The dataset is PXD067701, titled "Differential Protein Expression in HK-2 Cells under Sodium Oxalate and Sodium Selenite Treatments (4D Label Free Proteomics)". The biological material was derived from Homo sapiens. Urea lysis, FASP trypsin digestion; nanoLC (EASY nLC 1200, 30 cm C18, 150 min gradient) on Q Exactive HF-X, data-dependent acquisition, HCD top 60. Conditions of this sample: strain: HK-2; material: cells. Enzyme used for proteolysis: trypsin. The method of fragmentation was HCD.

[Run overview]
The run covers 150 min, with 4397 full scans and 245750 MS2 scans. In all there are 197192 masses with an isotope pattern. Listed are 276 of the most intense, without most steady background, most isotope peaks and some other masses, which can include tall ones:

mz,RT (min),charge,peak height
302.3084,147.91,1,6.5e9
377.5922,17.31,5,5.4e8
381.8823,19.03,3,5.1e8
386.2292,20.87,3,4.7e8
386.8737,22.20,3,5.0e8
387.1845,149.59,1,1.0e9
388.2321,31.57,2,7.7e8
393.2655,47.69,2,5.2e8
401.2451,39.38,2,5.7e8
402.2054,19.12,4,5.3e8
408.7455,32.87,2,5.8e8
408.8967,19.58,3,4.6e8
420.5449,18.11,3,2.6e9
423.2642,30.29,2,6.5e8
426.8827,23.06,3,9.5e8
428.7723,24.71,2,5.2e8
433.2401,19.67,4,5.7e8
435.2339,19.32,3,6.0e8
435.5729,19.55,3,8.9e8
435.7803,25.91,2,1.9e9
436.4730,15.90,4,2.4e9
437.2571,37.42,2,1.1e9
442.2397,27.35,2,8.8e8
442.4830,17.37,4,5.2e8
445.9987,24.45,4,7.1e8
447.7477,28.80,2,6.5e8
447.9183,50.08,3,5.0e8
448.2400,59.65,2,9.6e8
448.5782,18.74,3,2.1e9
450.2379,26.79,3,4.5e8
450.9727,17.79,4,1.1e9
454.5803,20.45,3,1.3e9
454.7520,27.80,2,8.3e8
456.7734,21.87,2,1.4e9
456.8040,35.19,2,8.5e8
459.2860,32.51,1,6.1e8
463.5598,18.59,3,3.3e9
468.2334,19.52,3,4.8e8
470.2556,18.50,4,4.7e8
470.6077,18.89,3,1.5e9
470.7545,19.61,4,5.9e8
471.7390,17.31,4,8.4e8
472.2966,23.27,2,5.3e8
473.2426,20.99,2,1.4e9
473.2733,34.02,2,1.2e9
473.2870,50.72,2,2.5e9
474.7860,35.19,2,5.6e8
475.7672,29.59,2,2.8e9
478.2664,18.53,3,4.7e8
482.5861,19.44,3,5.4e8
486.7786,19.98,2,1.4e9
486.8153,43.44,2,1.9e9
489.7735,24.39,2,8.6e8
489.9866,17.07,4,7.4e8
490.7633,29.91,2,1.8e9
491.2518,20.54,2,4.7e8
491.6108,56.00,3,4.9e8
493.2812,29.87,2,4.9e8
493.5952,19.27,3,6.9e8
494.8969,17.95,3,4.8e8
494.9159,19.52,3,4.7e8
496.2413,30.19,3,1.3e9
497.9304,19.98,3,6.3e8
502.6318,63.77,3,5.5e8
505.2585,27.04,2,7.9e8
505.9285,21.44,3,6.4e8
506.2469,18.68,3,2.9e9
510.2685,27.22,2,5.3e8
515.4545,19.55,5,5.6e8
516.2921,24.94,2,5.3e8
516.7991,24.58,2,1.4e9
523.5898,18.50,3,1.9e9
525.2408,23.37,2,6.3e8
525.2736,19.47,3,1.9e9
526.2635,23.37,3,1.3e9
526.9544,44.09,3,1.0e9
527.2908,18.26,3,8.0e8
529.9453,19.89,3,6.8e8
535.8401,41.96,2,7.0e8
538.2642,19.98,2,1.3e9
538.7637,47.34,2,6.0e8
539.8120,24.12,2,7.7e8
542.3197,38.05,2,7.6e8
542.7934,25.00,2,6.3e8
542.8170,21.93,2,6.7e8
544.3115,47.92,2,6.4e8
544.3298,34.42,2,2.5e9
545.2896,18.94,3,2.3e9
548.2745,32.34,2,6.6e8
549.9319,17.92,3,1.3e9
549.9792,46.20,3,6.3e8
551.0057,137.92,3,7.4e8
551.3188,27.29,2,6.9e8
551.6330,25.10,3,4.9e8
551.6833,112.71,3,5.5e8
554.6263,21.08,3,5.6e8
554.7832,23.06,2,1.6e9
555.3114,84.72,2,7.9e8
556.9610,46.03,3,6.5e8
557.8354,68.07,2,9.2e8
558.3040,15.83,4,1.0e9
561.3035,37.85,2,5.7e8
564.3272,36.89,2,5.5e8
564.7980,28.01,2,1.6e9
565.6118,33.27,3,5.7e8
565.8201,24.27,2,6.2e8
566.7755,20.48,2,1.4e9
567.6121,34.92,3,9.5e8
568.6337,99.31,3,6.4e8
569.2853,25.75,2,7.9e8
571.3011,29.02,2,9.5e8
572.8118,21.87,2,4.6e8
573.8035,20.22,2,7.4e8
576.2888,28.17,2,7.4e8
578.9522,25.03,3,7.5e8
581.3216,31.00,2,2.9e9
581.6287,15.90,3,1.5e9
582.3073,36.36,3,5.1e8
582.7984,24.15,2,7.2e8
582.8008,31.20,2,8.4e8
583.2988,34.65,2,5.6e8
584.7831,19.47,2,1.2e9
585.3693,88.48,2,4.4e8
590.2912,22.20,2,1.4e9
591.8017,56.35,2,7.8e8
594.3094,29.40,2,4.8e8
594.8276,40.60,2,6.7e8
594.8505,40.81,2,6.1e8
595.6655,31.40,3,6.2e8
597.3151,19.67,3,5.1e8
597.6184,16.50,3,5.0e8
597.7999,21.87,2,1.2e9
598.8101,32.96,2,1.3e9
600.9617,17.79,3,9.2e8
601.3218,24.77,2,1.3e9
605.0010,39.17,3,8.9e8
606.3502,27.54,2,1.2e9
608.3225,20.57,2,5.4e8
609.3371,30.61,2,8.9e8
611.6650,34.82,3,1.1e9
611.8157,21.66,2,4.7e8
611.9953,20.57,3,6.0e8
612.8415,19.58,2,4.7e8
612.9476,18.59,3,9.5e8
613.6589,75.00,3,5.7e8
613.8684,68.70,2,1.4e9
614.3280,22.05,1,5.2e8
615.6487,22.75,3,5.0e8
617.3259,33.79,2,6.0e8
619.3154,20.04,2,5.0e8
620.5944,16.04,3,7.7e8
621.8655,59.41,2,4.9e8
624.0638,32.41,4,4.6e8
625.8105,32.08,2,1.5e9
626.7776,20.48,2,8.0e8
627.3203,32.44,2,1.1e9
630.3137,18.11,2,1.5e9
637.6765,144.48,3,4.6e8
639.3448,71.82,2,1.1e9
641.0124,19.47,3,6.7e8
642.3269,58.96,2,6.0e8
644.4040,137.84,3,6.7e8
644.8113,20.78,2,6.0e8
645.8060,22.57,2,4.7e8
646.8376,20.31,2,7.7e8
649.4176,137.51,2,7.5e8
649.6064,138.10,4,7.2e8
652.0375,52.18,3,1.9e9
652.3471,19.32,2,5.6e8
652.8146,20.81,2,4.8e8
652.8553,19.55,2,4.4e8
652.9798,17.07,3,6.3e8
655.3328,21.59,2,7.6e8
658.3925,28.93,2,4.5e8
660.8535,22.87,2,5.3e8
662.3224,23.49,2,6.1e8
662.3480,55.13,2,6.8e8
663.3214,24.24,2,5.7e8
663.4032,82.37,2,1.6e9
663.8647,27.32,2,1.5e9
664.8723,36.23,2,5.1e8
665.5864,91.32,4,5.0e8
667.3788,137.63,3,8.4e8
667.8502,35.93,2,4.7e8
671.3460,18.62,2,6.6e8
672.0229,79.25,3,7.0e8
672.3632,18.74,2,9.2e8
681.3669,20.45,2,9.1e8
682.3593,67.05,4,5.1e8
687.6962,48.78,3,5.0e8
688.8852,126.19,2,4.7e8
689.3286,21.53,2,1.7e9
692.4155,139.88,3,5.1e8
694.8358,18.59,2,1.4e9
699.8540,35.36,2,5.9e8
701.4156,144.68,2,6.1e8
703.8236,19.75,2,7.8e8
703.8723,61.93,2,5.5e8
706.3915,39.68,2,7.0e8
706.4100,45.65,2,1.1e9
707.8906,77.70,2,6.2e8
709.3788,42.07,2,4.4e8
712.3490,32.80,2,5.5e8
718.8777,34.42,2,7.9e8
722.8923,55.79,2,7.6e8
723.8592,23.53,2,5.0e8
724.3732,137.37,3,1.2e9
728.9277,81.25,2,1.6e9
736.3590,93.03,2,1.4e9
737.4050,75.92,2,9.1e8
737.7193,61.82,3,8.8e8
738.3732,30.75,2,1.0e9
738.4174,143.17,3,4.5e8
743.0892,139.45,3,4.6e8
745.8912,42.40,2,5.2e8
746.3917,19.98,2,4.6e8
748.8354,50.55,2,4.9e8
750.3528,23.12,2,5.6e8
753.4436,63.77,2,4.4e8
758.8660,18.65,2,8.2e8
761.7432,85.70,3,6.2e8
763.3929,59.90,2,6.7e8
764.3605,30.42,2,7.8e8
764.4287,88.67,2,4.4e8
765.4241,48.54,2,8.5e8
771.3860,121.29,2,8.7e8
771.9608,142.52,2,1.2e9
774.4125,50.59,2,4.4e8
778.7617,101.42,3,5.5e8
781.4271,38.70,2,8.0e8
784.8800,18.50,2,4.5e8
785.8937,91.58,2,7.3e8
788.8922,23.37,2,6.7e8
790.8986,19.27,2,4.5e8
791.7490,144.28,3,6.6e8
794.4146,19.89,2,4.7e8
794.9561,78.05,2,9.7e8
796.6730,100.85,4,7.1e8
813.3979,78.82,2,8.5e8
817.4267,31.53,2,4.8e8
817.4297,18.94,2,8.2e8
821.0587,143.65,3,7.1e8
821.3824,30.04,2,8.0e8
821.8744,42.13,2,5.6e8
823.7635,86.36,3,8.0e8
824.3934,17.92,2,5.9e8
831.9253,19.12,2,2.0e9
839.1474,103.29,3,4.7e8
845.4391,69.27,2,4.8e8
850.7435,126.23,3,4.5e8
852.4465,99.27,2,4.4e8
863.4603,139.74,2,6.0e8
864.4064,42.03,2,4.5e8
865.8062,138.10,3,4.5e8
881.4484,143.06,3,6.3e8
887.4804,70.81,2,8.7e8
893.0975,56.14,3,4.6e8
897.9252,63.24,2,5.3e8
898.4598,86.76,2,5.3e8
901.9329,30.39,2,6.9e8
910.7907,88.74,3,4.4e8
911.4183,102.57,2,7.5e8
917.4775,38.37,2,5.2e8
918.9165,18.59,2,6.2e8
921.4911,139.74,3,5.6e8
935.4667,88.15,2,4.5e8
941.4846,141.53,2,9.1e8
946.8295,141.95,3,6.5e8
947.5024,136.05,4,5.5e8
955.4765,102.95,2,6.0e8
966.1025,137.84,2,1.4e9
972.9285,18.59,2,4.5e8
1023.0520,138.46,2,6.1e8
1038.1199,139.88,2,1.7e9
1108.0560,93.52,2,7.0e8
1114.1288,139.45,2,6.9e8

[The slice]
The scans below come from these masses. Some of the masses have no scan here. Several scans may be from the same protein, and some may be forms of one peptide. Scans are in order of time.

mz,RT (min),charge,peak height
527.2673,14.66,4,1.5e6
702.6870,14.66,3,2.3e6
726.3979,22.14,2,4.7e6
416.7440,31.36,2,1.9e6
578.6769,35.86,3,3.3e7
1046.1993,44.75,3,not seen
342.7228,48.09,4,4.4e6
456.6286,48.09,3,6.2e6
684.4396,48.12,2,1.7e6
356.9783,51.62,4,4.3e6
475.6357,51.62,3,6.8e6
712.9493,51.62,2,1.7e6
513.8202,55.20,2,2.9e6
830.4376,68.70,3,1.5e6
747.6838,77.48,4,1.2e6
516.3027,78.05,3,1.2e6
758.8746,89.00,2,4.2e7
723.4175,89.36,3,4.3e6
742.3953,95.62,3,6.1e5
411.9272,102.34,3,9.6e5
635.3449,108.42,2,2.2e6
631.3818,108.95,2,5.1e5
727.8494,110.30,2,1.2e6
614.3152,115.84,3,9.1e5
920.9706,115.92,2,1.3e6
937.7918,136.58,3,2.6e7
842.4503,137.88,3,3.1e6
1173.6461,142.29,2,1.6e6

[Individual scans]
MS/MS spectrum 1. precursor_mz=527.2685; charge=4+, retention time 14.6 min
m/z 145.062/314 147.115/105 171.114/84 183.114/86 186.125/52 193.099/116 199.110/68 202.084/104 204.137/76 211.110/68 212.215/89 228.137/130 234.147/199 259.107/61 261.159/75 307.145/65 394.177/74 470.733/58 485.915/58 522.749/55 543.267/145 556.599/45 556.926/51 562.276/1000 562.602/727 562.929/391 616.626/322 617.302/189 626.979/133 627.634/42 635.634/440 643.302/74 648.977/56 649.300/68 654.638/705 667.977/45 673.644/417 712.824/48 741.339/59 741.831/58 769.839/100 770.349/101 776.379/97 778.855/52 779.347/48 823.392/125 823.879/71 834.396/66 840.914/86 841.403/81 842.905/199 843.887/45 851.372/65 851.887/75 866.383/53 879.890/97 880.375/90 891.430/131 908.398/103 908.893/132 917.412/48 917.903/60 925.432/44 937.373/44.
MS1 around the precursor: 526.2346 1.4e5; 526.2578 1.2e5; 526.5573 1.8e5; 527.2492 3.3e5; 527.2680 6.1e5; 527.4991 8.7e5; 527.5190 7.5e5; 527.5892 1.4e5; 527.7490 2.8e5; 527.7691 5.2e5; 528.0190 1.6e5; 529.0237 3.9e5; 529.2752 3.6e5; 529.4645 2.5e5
Labelled peaks:
| m/z | ion |
|---|---|
| 147.12 | y1 |
| 234.15 | y2 |
| 776.38 | y14²⁺ |
| 840.91 | y15²⁺ |
| 891.43 | y16²⁺ |
| 626.98 | y17³⁺ |
| 228.14 | b2 |
| 211.11 | b2-NH3 |
Ranking:
1. INPTESTSKAEENEKVDSK [very likely]

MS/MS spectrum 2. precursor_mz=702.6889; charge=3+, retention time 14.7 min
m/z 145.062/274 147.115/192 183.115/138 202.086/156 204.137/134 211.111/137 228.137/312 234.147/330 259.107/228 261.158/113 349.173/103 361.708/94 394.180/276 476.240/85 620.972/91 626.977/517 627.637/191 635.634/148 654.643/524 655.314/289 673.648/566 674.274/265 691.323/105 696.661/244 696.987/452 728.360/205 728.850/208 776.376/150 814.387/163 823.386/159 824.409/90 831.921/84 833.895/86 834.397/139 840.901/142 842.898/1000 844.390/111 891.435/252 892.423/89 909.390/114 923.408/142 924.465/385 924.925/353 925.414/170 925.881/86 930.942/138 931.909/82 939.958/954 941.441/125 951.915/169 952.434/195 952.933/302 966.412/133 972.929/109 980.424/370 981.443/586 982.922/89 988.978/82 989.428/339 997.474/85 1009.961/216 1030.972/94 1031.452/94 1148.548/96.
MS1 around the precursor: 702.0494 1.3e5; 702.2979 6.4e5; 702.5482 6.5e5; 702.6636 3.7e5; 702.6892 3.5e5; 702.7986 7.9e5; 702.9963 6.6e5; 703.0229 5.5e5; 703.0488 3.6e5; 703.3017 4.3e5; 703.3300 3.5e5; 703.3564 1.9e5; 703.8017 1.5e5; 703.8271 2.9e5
Same neutral mass as scan 1, at another charge and at about the same time. Shared peaks include scan 1's b2, y1, y2, y14²⁺, y15²⁺, y16²⁺ and y17³⁺.
Labelled peaks:
| m/z | ion |
|---|---|
| 147.12 | y1 |
| 234.15 | y2 |
| 349.17 | y3 |
| 1148.55 | y10 |
| 776.38 | y14²⁺ |
| 840.90 | y15²⁺ |
| 891.44 | y16²⁺ |
| 939.96 | y17²⁺ |
| 626.98 | y17³⁺ |
| 228.14 | b2 |
| 930.94 | y17-H2O²⁺ |
| 211.11 | b2-NH3 |
| 941.44 | b9-NH3 |
Ranking:
1. INPTESTSKAEENEKVDSK [very likely]

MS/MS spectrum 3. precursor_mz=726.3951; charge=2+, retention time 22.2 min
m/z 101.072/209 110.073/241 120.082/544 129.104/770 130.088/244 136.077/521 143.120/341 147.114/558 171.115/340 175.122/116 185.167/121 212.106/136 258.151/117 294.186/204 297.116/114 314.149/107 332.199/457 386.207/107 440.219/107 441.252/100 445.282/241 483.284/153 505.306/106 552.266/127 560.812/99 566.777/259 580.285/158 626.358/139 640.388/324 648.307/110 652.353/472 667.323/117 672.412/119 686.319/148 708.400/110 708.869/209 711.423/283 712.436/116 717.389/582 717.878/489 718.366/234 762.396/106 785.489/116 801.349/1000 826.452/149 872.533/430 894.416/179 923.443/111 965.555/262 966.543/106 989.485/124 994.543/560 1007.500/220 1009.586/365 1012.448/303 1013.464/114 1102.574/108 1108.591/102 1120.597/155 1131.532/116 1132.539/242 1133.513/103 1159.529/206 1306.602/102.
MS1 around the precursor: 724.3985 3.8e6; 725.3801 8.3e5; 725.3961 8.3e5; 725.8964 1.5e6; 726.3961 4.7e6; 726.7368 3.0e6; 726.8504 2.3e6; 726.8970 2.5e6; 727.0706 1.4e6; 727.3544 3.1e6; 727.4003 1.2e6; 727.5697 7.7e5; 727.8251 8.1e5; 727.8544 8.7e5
Labelled peaks:
| m/z | ion |
|---|---|
| 147.11 | y1 |
| 332.20 | y3 |
| 445.28 | y4 |
| 672.41 | y6 |
| 785.49 | y7 |
| 872.53 | y8 |
| 1009.59 | y9 |
| 505.31 | y9²⁺ |
| 626.36 | y11²⁺ |
| 894.42 | b8 |
| 1007.50 | b9 |
| 1120.60 | b10 |
| 129.10 | y1-H2O |
| 130.09 | y1-NH3 |
| 258.15 | y2-NH3 |
| 560.81 | y10-NH3²⁺ |
| 989.49 | b9-H2O |
| 1102.57 | b10-H2O |
| 717.39 | prec-H2O²⁺ |
| 717.88 | prec-NH3²⁺ |
| 314.15 | internal ANQ |
| 101.07 | imm Q |
| 110.07 | imm H |
Ranking:
1. EANQHSLNILGQK [near certain]

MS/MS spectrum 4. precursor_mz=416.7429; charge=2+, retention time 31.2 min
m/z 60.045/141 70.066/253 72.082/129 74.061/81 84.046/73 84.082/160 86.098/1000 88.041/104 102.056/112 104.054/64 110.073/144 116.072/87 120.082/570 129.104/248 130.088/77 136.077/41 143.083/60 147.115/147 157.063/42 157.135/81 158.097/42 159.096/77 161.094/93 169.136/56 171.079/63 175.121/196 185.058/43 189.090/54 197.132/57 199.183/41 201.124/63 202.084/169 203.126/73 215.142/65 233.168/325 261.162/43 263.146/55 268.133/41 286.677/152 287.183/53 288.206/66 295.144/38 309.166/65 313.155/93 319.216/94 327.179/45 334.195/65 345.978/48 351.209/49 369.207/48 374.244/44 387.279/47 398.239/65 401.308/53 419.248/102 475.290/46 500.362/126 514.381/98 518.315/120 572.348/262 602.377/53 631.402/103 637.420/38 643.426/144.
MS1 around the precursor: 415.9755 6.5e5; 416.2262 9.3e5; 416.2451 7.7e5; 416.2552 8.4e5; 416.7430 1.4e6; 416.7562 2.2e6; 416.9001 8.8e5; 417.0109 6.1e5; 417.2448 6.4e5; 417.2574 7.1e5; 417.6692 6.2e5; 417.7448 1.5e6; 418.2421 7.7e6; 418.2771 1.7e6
Labelled peaks:
| m/z | ion |
|---|---|
| 175.12 | y1 |
| 288.21 | y2 |
| 419.25 | y3 |
| 518.32 | y4 |
| 631.40 | y5 |
| 202.08 | b2 |
| 185.06 | b2-NH3 |
| 60.05 | a1 |
| 72.08 | imm V |
| 86.10 | imm L/I |
| 104.05 | imm M |
Ranking:
1. SNIVMLR [likely]

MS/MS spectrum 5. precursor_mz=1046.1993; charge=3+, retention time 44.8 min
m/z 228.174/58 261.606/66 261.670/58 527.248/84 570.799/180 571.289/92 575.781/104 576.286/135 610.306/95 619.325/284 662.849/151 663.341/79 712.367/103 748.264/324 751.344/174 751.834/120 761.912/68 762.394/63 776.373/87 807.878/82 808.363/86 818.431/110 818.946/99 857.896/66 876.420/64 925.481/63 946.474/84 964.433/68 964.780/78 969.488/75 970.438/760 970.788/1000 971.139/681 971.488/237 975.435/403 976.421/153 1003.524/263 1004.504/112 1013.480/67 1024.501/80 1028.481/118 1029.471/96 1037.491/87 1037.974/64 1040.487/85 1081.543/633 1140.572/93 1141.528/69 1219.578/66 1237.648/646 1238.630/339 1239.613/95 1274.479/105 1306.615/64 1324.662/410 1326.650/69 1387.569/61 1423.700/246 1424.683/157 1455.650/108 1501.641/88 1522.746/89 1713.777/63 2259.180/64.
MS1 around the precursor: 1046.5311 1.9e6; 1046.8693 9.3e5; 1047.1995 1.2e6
Labelled peaks:
| m/z | ion |
|---|---|
| 576.29 | y5 |
| 1003.52 | y10 |
| 1140.57 | y11 |
| 570.80 | y11²⁺ |
| 1237.65 | y12 |
| 619.33 | y12²⁺ |
| 1324.66 | y13 |
| 662.85 | y13²⁺ |
| 712.37 | y14²⁺ |
| 761.91 | y15²⁺ |
| 818.43 | y16²⁺ |
| 925.48 | y18²⁺ |
| 1081.54 | y22²⁺ |
| 228.17 | b2 |
| 975.44 | b9 |
| 1501.64 | b15 |
| 751.34 | b15²⁺ |
| 807.88 | b16²⁺ |
| 610.31 | y12-H2O²⁺ |
| 2259.18 | y23-H2O |
| 1040.49 | prec-NH3³⁺ |
| 527.25 | internal PGASVD |
Ranking:
1. VKPSNSSC(+57.02)DPGASVDIVVSPHGGLTVSAQDR [very likely]

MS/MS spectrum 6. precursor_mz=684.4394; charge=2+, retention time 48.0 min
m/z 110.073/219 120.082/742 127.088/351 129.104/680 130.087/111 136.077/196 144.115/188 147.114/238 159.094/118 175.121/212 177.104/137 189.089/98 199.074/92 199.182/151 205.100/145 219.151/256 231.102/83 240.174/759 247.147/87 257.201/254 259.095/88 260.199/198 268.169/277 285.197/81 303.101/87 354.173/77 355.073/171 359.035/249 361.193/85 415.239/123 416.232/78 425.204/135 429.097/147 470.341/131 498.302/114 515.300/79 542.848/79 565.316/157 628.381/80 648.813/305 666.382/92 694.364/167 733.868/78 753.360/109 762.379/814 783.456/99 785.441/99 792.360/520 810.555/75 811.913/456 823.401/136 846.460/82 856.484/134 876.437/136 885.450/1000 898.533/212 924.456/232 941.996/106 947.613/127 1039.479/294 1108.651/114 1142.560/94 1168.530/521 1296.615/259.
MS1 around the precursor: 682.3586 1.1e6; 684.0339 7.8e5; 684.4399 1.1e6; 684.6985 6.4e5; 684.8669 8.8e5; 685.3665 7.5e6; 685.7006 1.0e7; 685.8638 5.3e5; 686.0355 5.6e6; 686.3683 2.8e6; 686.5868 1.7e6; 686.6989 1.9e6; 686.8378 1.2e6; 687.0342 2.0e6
Labelled peaks:
| m/z | ion |
|---|---|
| 147.11 | y1 |
| 260.20 | y2 |
| 470.34 | y4 |
| 810.56 | y8 |
| 947.61 | y9 |
| 542.85 | y10²⁺ |
| 785.44 | b8 |
| 898.53 | b9 |
| 498.30 | b10²⁺ |
| 1108.65 | b11 |
| 129.10 | y1-H2O |
| 130.09 | y1-NH3 |
| 110.07 | imm H |
Ranking:
1. IGIHHGGLLPILK [very likely]

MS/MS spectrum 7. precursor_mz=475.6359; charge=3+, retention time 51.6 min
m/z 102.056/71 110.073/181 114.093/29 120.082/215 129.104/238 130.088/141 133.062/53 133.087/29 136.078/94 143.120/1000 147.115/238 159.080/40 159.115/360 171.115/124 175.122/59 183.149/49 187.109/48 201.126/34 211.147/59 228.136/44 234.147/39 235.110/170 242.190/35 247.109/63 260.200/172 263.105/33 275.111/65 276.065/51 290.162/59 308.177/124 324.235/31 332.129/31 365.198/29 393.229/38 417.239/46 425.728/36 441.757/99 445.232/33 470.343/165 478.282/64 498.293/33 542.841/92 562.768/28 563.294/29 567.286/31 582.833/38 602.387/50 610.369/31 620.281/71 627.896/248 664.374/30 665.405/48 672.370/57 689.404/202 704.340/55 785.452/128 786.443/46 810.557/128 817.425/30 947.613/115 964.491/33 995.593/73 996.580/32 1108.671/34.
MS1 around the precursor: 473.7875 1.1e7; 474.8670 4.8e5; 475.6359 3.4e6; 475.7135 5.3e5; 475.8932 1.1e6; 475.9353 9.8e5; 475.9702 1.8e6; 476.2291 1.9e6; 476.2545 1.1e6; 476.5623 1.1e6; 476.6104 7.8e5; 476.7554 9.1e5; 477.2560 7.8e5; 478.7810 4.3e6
Against scan 6, the neutral mass is about 57.02 Da heavier. The peaks in common include that scan's y1, y2, y4, y8, y9 and y10²⁺.
Labelled peaks:
| m/z | ion |
|---|---|
| 147.12 | y1 |
| 260.20 | y2 |
| 470.34 | y4 |
| 810.56 | y8 |
| 947.61 | y9 |
| 542.84 | y10²⁺ |
| 627.90 | y12²⁺ |
| 171.12 | b2 |
| 228.14 | b3 |
| 478.28 | b5 |
| 308.18 | b6²⁺ |
| 672.37 | b7 |
| 365.20 | b8²⁺ |
| 129.10 | y1-H2O |
| 130.09 | y1-NH3 |
| 242.19 | y2-H2O |
| 143.12 | a2 |
| 211.15 | internal LP |
| 324.24 | internal LLP |
| 110.07 | imm H |
Ranking:
1. GIGIHHGGLLPILK [near certain]

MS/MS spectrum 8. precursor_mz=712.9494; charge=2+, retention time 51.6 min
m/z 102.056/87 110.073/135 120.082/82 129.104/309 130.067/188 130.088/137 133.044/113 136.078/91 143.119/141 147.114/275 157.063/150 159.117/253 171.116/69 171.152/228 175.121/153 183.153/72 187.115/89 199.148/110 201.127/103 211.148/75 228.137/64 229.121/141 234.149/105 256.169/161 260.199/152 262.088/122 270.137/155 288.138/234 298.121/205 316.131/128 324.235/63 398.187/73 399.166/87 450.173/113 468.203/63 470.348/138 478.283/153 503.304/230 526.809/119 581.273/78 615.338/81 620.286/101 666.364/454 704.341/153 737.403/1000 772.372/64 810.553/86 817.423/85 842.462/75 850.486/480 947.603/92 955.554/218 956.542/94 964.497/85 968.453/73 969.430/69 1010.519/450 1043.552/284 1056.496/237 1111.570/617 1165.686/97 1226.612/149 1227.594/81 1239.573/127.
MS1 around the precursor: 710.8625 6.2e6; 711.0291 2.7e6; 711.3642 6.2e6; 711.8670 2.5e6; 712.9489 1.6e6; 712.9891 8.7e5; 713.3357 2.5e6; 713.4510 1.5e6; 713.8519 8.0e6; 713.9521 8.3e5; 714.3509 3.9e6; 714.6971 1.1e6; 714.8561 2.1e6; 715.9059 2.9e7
The same neutral mass as scan 7, in a different charge state and at about the same time. The peaks in common include scan 7's b2, b3, b5, y1, y2, y8 and y9.
Labelled peaks:
| m/z | ion |
|---|---|
| 147.11 | y1 |
| 260.20 | y2 |
| 810.55 | y8 |
| 947.60 | y9 |
| 171.12 | b2 |
| 228.14 | b3 |
| 478.28 | b5 |
| 615.34 | b6 |
| 842.46 | b9 |
| 955.55 | b10 |
| 526.81 | b11²⁺ |
| 1165.69 | b12 |
| 129.10 | y1-H2O |
| 130.09 | y1-NH3 |
| 143.12 | a2 |
| 110.07 | imm H |
Ranking:
1. GIGIHHGGLLPILK [near certain]

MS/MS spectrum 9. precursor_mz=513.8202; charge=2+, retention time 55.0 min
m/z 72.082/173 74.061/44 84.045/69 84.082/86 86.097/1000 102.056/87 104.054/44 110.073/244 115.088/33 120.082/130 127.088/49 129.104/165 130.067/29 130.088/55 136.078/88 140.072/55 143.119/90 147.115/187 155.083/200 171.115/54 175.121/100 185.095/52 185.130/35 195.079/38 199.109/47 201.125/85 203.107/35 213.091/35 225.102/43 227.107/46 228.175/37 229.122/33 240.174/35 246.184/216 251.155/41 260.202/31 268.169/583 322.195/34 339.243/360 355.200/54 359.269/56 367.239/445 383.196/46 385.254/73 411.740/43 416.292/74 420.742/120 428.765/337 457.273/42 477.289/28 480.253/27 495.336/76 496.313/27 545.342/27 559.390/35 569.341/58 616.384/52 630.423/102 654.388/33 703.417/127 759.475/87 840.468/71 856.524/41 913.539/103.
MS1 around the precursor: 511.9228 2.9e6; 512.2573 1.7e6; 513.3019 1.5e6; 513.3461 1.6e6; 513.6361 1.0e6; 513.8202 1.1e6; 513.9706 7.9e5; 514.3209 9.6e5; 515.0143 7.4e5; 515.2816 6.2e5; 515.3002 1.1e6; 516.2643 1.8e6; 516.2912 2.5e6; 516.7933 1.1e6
Labelled peaks:
| m/z | ion |
|---|---|
| 147.12 | y1 |
| 260.20 | y2 |
| 559.39 | y5 |
| 630.42 | y6 |
| 759.48 | y7 |
| 856.52 | y8 |
| 428.77 | y8²⁺ |
| 913.54 | y9 |
| 457.27 | y9²⁺ |
| 171.12 | b2 |
| 268.17 | b3 |
| 129.10 | y1-H2O |
| 130.09 | y1-NH3 |
| 143.12 | a2 |
| 240.17 | a3 |
| 127.09 | internal GP-CO |
| 155.08 | internal GP |
| 199.11 | internal PE-CO |
| 201.13 | internal SL |
| 227.11 | internal PE |
| 72.08 | imm V |
| 84.05 | imm E-H2O |
| 84.08 | imm K-NH3 |
| 86.10 | imm L/I |
| 102.06 | imm E |
Ranking:
1. LGPEAVSLLK [near certain]

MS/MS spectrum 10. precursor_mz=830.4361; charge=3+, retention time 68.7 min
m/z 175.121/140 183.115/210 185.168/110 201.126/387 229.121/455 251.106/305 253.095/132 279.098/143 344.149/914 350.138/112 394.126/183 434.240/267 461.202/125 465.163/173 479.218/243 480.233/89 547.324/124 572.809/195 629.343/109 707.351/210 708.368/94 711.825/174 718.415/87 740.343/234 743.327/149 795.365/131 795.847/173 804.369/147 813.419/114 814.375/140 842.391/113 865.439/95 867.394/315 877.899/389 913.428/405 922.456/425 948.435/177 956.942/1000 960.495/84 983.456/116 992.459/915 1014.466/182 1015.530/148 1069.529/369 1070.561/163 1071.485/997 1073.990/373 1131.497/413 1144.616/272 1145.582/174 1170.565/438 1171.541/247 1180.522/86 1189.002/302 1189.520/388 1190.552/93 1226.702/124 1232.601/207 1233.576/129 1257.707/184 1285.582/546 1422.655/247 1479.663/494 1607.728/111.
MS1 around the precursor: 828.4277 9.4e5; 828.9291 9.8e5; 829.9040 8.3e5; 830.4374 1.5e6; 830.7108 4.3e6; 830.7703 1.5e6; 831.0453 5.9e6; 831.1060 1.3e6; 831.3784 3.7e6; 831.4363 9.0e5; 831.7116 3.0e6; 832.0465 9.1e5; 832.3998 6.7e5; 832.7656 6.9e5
Labelled peaks:
| m/z | ion |
|---|---|
| 865.44 | y8 |
| 922.46 | y9 |
| 1069.53 | y10 |
| 1232.60 | y11 |
| 1144.62 | b11 |
| 572.81 | b11²⁺ |
| 1257.71 | b12 |
| 629.34 | b12²⁺ |
Ranking:
1. GPLLHISPAEELYFGSTESGEKK [very likely]
Likely also present: LDDYASAFQGHDVGFC(+57.02)C(+57.02)LGTTR/3 at m/z 830.71, with y1 175.12, b2 229.12, b3 344.15, y4 434.24, y5 547.32, y7 867.39, y8 1014.47, y9 1071.49, y11 1285.58, y13 1479.66, y14 1607.73

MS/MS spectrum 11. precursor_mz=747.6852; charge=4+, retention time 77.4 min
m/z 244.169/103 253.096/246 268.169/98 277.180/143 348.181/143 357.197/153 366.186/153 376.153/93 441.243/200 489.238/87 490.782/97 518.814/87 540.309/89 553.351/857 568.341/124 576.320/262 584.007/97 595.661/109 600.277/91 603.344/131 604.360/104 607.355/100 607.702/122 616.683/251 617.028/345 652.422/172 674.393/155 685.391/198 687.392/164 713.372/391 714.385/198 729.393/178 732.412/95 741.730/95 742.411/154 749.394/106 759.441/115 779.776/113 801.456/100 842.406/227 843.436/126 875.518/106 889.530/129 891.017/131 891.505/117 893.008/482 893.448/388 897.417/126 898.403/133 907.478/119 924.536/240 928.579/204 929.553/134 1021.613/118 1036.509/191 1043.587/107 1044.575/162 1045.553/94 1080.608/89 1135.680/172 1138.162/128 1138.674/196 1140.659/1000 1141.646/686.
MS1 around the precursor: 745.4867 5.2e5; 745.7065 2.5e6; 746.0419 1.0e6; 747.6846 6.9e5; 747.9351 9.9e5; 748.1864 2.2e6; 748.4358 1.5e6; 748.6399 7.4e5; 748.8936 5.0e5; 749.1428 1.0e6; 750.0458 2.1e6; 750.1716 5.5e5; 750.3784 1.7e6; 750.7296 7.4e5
Labelled peaks:
| m/z | ion |
|---|---|
| 553.35 | y5 |
| 277.18 | y5²⁺ |
| 652.42 | y6 |
| 928.58 | y8 |
| 1043.59 | y9 |
| 1140.66 | y10 |
| 891.02 | y16²⁺ |
| 1138.16 | y21²⁺ |
| 253.10 | b2 |
| 366.19 | b3 |
| 576.32 | b5 |
| 713.37 | b6 |
| 357.20 | b6²⁺ |
| 441.24 | b8²⁺ |
| 490.78 | b9²⁺ |
| 540.31 | b10²⁺ |
| 604.36 | b11²⁺ |
| 924.54 | b17²⁺ |
| 616.68 | b17³⁺ |
| 687.39 | b19³⁺ |
| 741.73 | b20³⁺ |
| 348.18 | b6-H2O²⁺ |
| 685.39 | a6 |
| 268.17 | internal PAV |
| 376.15 | internal PDY |
| 489.24 | internal PDYL |
| 1138.67 | y21²⁺ isotope |
Ranking:
1. HDLPLHPAVVKPHLGHVPDYLVPPALR [very likely]

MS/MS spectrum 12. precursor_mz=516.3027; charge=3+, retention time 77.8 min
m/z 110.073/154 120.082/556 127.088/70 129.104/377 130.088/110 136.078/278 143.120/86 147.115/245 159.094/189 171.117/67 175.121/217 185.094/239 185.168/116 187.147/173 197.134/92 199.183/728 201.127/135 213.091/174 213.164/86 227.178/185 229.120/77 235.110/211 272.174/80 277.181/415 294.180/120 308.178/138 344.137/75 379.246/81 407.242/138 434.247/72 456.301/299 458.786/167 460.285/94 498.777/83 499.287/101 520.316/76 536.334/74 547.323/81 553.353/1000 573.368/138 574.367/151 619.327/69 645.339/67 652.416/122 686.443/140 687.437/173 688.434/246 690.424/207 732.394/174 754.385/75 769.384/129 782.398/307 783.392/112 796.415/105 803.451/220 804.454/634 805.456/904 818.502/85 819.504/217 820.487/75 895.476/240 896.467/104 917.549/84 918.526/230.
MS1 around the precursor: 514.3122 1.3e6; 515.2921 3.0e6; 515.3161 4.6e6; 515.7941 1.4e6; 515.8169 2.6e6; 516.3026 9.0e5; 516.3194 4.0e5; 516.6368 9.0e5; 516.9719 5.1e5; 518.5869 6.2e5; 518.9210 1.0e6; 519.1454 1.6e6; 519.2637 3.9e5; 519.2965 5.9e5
Relative to scan 11, the neutral mass is about 1440.83 Da lighter. Recurring here: that scan's y5, y5²⁺ and y6.
Labelled peaks:
| m/z | ion |
|---|---|
| 175.12 | y1 |
| 456.30 | y4 |
| 553.35 | y5 |
| 277.18 | y5²⁺ |
| 652.42 | y6 |
| 171.12 | b2 |
| 308.18 | b3 |
| 407.24 | b4 |
| 619.33 | b6 |
| 782.40 | b7 |
| 895.48 | b8 |
| 536.33 | y5-NH3 |
| 143.12 | a2 |
| 110.07 | imm H |
| 136.08 | imm Y |
Ranking:
1. LGHVPDYLVPPALR [near certain]

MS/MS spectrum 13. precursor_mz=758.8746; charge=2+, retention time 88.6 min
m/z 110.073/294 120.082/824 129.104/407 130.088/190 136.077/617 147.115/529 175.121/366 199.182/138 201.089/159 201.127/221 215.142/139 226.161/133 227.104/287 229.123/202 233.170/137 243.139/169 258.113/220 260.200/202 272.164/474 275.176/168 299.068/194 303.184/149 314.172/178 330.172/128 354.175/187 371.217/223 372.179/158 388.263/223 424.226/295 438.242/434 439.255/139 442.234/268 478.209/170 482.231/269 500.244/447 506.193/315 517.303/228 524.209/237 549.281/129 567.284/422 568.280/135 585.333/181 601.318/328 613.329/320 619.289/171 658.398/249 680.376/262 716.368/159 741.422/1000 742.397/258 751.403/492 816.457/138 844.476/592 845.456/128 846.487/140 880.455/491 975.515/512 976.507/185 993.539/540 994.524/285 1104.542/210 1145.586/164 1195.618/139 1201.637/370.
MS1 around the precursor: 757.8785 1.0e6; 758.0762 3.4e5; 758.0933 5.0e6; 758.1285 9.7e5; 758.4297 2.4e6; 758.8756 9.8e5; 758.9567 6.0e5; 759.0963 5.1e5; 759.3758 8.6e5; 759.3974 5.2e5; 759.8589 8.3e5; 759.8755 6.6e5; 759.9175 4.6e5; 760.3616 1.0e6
Labelled peaks: no assignments
Ranking: no reliable match

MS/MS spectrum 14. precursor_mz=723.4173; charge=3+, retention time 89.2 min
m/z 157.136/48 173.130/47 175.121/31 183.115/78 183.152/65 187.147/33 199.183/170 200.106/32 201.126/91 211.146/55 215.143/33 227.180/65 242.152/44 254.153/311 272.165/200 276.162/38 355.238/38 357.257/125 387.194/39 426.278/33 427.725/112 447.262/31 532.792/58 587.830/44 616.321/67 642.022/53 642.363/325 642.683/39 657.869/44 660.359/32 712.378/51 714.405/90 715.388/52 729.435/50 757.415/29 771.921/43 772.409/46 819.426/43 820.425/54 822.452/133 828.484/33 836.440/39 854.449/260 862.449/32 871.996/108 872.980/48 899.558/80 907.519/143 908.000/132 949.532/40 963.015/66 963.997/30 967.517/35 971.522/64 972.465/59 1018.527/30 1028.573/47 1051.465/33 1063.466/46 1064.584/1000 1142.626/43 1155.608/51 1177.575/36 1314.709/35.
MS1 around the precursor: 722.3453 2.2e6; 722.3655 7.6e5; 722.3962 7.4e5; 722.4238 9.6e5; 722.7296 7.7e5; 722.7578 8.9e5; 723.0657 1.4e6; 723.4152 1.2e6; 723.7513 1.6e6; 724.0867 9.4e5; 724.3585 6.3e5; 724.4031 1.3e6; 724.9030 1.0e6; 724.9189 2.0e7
Labelled peaks:
| m/z | ion |
|---|---|
| 828.48 | y7 |
| 1314.71 | y11 |
| 657.87 | y11²⁺ |
| 714.41 | y12²⁺ |
| 771.92 | y13²⁺ |
| 822.45 | y14²⁺ |
| 971.52 | y17²⁺ |
| 355.24 | b3 |
| 426.28 | b4 |
| 387.19 | y3-NH3 |
| 963.02 | y17-NH3²⁺ |
| 199.18 | a2 |
Ranking:
1. LLQAVTDLGWSRPTLIQEK [very likely]

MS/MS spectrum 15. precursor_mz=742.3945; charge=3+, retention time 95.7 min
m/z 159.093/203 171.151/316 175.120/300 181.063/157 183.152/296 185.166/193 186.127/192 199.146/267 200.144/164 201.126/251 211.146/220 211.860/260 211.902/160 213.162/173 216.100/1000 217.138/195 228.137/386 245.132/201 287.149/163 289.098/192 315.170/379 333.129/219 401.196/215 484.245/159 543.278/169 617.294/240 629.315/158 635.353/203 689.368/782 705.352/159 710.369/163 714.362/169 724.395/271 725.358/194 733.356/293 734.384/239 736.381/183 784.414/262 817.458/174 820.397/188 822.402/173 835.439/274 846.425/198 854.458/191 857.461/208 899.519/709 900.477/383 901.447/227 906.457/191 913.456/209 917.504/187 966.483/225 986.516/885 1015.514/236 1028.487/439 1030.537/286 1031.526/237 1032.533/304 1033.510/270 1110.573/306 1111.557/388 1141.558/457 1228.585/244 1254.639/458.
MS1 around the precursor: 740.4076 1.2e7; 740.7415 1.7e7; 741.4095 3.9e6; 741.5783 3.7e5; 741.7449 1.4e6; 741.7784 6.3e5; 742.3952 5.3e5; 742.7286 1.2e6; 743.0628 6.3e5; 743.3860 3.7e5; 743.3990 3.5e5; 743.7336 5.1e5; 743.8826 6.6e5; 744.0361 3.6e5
Labelled peaks:
| m/z | ion |
|---|---|
| 543.28 | y4 |
| 784.41 | y7 |
| 913.46 | y8 |
| 1028.49 | y9 |
| 1141.56 | y10 |
| 1254.64 | y11 |
| 906.46 | y16²⁺ |
| 216.10 | b2 |
| 315.17 | b3 |
| 710.37 | y6-NH3 |
| 1031.53 | b19-NH3²⁺ |
| 736.38 | prec-H2O³⁺ |
Ranking:
1. SQVVGIC(+57.02)QVLLDEGALC(+57.02)HVK [very likely]

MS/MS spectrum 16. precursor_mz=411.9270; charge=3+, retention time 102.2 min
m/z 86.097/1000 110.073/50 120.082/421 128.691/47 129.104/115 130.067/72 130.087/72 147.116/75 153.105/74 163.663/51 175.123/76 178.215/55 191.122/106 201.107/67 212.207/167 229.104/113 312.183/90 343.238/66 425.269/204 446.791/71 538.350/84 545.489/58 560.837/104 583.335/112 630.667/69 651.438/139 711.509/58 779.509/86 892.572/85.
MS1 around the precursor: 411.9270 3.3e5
Labelled peaks:
| m/z | ion |
|---|---|
| 175.12 | y1 |
| 312.18 | y2 |
| 425.27 | y3 |
| 538.35 | y4 |
| 651.44 | y5 |
| 779.51 | y6 |
| 892.57 | y7 |
| 446.79 | y7²⁺ |
| 560.84 | y9²⁺ |
| 583.34 | b5 |
| 201.11 | internal PM-CO |
| 229.10 | internal PM |
| 86.10 | imm L/I |
| 110.07 | imm H |
Ranking:
1. IPMLQLLLHR [near certain]

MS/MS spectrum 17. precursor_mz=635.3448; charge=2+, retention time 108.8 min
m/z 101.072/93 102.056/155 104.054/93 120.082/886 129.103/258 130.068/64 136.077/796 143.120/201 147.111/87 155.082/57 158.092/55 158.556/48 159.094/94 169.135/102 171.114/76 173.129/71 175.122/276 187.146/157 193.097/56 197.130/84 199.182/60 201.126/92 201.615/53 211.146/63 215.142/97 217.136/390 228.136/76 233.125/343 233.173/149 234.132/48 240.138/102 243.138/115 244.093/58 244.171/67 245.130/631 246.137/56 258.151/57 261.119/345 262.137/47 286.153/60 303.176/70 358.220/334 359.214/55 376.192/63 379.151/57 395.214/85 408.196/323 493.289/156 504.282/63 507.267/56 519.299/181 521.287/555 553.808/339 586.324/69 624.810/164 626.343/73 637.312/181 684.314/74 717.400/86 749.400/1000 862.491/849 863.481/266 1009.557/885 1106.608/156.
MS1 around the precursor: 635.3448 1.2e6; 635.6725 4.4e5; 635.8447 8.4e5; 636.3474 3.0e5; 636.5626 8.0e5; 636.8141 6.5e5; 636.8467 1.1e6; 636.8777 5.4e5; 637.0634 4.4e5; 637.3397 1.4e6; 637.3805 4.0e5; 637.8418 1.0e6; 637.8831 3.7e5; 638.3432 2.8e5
Labelled peaks:
| m/z | ion |
|---|---|
| 175.12 | y1 |
| 303.18 | y2 |
| 521.29 | y4 |
| 862.49 | y7 |
| 1009.56 | y8 |
| 1106.61 | y9 |
| 553.81 | y9²⁺ |
| 261.12 | b2 |
| 408.20 | b3 |
| 749.40 | b6 |
| 158.09 | y1-NH3 |
| 286.15 | y2-NH3 |
| 233.13 | a2 |
| 626.34 | prec-H2O²⁺ |
| 217.14 | internal PF-CO |
| 245.13 | internal PF |
| 101.07 | imm Q |
| 120.08 | imm F |
| 136.08 | imm Y |
Ranking:
1. YPFILDAFQR [near certain]

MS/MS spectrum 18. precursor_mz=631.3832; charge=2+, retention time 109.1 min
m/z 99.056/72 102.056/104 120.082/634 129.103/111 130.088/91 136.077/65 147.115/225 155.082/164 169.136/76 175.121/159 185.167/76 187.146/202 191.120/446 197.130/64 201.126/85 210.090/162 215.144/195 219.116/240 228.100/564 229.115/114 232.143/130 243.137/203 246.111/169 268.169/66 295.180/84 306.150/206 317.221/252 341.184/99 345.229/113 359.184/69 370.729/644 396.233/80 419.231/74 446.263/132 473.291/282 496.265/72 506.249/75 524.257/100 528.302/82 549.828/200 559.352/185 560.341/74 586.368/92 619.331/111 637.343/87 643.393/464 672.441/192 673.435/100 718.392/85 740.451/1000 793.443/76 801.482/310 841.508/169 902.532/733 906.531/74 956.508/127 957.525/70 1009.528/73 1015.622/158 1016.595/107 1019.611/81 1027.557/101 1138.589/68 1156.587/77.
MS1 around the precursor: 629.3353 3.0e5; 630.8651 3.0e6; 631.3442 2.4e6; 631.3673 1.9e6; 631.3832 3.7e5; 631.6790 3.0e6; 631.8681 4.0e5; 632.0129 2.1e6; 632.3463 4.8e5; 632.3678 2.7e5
Labelled peaks:
| m/z | ion |
|---|---|
| 147.12 | y1 |
| 559.35 | y5 |
| 793.44 | y7 |
| 906.53 | y8 |
| 1019.61 | y9 |
| 243.14 | b2 |
| 129.10 | y1-H2O |
| 130.09 | y1-NH3 |
| 215.14 | a2 |
| 102.06 | imm E |
| 120.08 | imm F |
Ranking:
1. IEILFSEGLIK [likely]

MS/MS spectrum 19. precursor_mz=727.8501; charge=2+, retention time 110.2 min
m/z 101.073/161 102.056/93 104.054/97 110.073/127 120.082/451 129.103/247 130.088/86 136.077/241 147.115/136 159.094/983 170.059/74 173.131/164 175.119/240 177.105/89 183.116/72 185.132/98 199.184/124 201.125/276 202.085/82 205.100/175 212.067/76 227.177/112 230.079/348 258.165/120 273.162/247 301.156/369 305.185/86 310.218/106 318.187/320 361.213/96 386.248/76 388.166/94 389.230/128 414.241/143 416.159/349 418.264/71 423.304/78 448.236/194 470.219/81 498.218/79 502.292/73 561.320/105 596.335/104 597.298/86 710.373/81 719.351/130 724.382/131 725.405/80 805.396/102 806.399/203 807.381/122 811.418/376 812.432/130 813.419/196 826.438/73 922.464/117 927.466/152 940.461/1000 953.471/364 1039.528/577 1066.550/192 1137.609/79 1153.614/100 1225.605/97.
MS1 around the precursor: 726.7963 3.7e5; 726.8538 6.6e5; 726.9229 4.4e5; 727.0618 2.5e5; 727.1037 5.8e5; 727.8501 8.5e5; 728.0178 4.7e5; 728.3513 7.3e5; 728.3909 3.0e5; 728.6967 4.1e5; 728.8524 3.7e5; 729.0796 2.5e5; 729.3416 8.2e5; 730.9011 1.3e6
Labelled peaks:
| m/z | ion |
|---|---|
| 175.12 | y1 |
| 448.24 | y3 |
| 561.32 | y4 |
| 724.38 | y5 |
| 811.42 | y6 |
| 940.46 | y7 |
| 1039.53 | y8 |
| 1225.61 | y9 |
| 230.08 | b2 |
| 416.16 | b3 |
| 922.46 | y7-H2O |
| 212.07 | b2-H2O |
| 202.09 | a2 |
| 388.17 | a3 |
| 173.13 | internal LS-CO |
| 201.13 | internal LS |
| 102.06 | imm E |
| 136.08 | imm Y |
| 159.09 | imm W |
Ranking:
1. DNWVESYLSWR [near certain]

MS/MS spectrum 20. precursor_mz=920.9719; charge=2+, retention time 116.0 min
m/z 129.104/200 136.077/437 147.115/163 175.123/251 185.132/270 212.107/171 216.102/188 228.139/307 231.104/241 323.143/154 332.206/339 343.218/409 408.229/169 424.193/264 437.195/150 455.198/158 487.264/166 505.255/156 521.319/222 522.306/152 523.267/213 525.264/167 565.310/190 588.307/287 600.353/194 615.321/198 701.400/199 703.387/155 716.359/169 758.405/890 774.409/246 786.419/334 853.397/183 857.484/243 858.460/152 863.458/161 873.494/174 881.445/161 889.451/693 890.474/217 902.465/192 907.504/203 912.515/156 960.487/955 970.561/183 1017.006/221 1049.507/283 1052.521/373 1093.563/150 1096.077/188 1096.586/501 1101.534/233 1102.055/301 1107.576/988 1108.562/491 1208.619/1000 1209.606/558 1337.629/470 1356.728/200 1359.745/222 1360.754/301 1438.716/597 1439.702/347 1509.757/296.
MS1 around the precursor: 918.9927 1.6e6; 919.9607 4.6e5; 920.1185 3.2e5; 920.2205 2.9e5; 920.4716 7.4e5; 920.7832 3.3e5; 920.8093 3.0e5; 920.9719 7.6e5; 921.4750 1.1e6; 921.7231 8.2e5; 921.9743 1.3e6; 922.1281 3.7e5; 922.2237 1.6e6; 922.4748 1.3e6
Labelled peaks:
| m/z | ion |
|---|---|
| 175.12 | y1 |
| 343.22 | y3 |
| 588.31 | y5 |
| 758.41 | y7 |
| 889.45 | y8 |
| 960.49 | y9 |
| 1107.58 | y10 |
| 1208.62 | y11 |
| 1337.63 | y12 |
| 1438.72 | y13 |
| 1509.76 | y14 |
| 185.13 | b2 |
| 332.21 | b3 |
| 881.45 | b8 |
| 615.32 | b6-H2O |
| 716.36 | b7-H2O |
Ranking:
1. ALFATETFAMGINMPAR [very likely]

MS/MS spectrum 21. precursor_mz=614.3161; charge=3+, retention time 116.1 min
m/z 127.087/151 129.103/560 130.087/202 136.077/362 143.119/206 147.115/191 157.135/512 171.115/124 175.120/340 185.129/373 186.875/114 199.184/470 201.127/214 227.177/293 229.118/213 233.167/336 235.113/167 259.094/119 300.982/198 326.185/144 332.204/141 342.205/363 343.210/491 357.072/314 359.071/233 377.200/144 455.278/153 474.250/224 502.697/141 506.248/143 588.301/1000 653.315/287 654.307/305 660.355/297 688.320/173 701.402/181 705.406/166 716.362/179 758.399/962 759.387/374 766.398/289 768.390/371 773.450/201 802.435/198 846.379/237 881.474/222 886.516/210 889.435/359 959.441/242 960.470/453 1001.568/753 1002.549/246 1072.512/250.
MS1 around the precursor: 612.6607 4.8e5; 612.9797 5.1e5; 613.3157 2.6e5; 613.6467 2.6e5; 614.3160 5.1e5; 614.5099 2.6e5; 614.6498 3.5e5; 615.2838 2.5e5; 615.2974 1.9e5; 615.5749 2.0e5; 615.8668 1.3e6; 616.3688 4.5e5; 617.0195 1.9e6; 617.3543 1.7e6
Same neutral mass as scan 20, at another charge and at about the same time. Recurring here: that scan's b2, y1, y3, y5, y7, y8 and y9.
Labelled peaks:
| m/z | ion |
|---|---|
| 175.12 | y1 |
| 343.21 | y3 |
| 474.25 | y4 |
| 588.30 | y5 |
| 758.40 | y7 |
| 889.44 | y8 |
| 960.47 | y9 |
| 185.13 | b2 |
| 326.19 | y3-NH3 |
| 229.12 | y4-NH3²⁺ |
| 716.36 | b7-H2O |
| 157.14 | a2 |
Ranking:
1. ALFATETFAMGINMPAR [near certain]

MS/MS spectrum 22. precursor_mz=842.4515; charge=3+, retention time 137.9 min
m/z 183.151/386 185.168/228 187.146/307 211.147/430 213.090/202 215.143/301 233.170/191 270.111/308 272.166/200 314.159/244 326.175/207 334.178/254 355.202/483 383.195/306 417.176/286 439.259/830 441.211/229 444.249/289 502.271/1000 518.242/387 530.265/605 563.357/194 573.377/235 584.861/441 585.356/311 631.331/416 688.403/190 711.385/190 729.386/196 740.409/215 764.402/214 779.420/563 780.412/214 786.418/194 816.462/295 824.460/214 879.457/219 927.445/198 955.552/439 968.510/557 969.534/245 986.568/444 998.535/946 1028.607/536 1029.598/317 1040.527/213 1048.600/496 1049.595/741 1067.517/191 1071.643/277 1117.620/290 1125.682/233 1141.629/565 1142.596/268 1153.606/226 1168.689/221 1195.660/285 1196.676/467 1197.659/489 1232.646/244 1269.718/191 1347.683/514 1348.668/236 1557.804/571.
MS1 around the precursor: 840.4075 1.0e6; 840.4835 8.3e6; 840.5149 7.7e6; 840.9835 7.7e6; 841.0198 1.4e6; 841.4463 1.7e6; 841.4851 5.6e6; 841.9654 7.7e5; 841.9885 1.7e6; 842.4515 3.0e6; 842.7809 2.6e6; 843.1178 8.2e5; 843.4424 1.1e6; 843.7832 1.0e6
Labelled peaks:
| m/z | ion |
|---|---|
| 573.38 | y5 |
| 688.40 | y6 |
| 816.46 | y7 |
| 986.57 | y9 |
| 1117.62 | y10 |
| 1232.65 | y11 |
| 1347.68 | y12 |
| 1557.80 | y14 |
| 779.42 | y14²⁺ |
| 998.54 | y18²⁺ |
| 417.18 | b4 |
| 530.27 | b5 |
| 740.41 | b7 |
| 968.51 | b9 |
| 969.53 | y9-NH3 |
| 502.27 | a5 |
| 270.11 | internal PDG |
| 326.18 | internal LDP |
| 383.20 | internal PDGI |
| 439.26 | internal PLLD |
Ranking:
1. FPDGIPLLDPIDDMGIQDQGLKK [near certain]

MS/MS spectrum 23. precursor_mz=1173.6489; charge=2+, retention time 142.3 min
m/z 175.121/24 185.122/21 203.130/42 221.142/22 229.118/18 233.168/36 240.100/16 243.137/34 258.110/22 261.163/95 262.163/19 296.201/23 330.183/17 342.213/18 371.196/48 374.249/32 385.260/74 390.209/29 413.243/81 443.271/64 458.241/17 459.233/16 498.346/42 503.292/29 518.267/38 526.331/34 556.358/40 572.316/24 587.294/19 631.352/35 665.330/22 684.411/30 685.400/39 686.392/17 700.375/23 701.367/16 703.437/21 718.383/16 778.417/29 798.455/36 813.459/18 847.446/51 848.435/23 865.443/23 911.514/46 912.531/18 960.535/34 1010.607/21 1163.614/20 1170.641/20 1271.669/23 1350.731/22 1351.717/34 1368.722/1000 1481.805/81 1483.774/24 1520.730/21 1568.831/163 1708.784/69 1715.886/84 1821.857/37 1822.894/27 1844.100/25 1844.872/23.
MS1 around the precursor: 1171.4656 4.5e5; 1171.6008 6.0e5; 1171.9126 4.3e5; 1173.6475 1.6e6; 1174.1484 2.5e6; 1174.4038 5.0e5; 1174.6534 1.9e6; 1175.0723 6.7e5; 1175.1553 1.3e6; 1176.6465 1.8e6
Labelled peaks:
| m/z | ion |
|---|---|
| 175.12 | y1 |
| 385.26 | y3 |
| 498.35 | y4 |
| 684.41 | y6 |
| 798.46 | y7 |
| 1010.61 | y9 |
| 1170.64 | y10 |
| 1271.67 | y11 |
| 1368.72 | y12 |
| 1481.81 | y13 |
| 1568.83 | y14 |
| 261.16 | b2 |
| 374.25 | b3 |
| 503.29 | b4 |
| 631.35 | b5 |
| 778.42 | b6 |
| 865.44 | b7 |
| 1350.73 | y12-H2O |
| 1351.72 | y12-NH3 |
| 847.45 | b7-H2O |
| 848.44 | b7-NH3 |
| 960.54 | b8-H2O |
| 233.17 | a2 |
| 240.10 | internal EQ-H2O |
| 243.14 | internal LE |
| 258.11 | internal EQ |
| 371.20 | internal LEQ |
| 390.21 | internal FLE |
| 518.27 | internal FLEQ |
Ranking:
1. LFLEQFSIPTC(+57.02)VLNGELPLR [near certain]

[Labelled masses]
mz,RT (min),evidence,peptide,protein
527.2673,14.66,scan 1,INPTESTSKAEENEKVDSK,MOSPD2
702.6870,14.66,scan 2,INPTESTSKAEENEKVDSK,MOSPD2
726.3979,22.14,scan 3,EANQHSLNILGQK,RBM10
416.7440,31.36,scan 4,SNIVMLR (uncertain),"RBM10, if the peptide is right"
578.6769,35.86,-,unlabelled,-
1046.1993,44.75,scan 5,VKPSNSSC(+57.02)DPGASVDIVVSPHGGLTVSAQDR,MOSPD2
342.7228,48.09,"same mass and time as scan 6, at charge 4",IGIHHGGLLPILK,MTREX
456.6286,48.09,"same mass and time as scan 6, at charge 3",IGIHHGGLLPILK,MTREX
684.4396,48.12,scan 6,IGIHHGGLLPILK,MTREX
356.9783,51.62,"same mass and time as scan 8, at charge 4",GIGIHHGGLLPILK,MTREX
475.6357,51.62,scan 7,GIGIHHGGLLPILK,MTREX
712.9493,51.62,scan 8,GIGIHHGGLLPILK,MTREX
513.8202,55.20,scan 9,LGPEAVSLLK,MOSPD2
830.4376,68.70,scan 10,GPLLHISPAEELYFGSTESGEKK,MOSPD2
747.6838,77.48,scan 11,HDLPLHPAVVKPHLGHVPDYLVPPALR,DDX56
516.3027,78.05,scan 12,LGHVPDYLVPPALR,DDX56
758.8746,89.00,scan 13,unlabelled,-
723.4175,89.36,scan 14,LLQAVTDLGWSRPTLIQEK,DDX56
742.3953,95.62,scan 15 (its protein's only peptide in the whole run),SQVVGIC(+57.02)QVLLDEGALC(+57.02)HVK,RAPGEF3 (rests on one peptide)
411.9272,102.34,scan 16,IPMLQLLLHR,DDX56
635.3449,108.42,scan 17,YPFILDAFQR,MTREX
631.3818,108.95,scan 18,IEILFSEGLIK (uncertain),"MTREX, if the peptide is right"
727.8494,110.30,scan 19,DNWVESYLSWR,MOSPD2
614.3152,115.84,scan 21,ALFATETFAMGINMPAR,MTREX
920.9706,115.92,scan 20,ALFATETFAMGINMPAR,MTREX
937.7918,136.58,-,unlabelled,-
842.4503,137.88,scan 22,FPDGIPLLDPIDDMGIQDQGLKK,MTREX
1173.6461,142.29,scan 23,LFLEQFSIPTC(+57.02)VLNGELPLR,DDX56

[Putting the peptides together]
- Scans 1, 2, 5, 9, 10 and 19: 5 peptides of Motile sperm domain-containing protein 2 (MOSPD2, Q8NHP6). These scans cover residues 44-54, 202-211, 294-312, 325-347 and 374-404 of its 518 residues.
- Scans 6, 7, 8, 17, 20, 21 and 22: 5 peptides of Exosome RNA helicase MTR4 (MTREX, P42285). These scans cover residues 136-145, 451-464, 478-494 and 770-792 of its 1042 residues. Scan 18 may belong here too.
- Scans 11, 12, 14, 16 and 23: 5 peptides of Probable ATP-dependent RNA helicase DDX56 (DDX56, Q9NY93). These scans cover residues 18-36, 63-72, 276-295 and 476-502 of its 547 residues.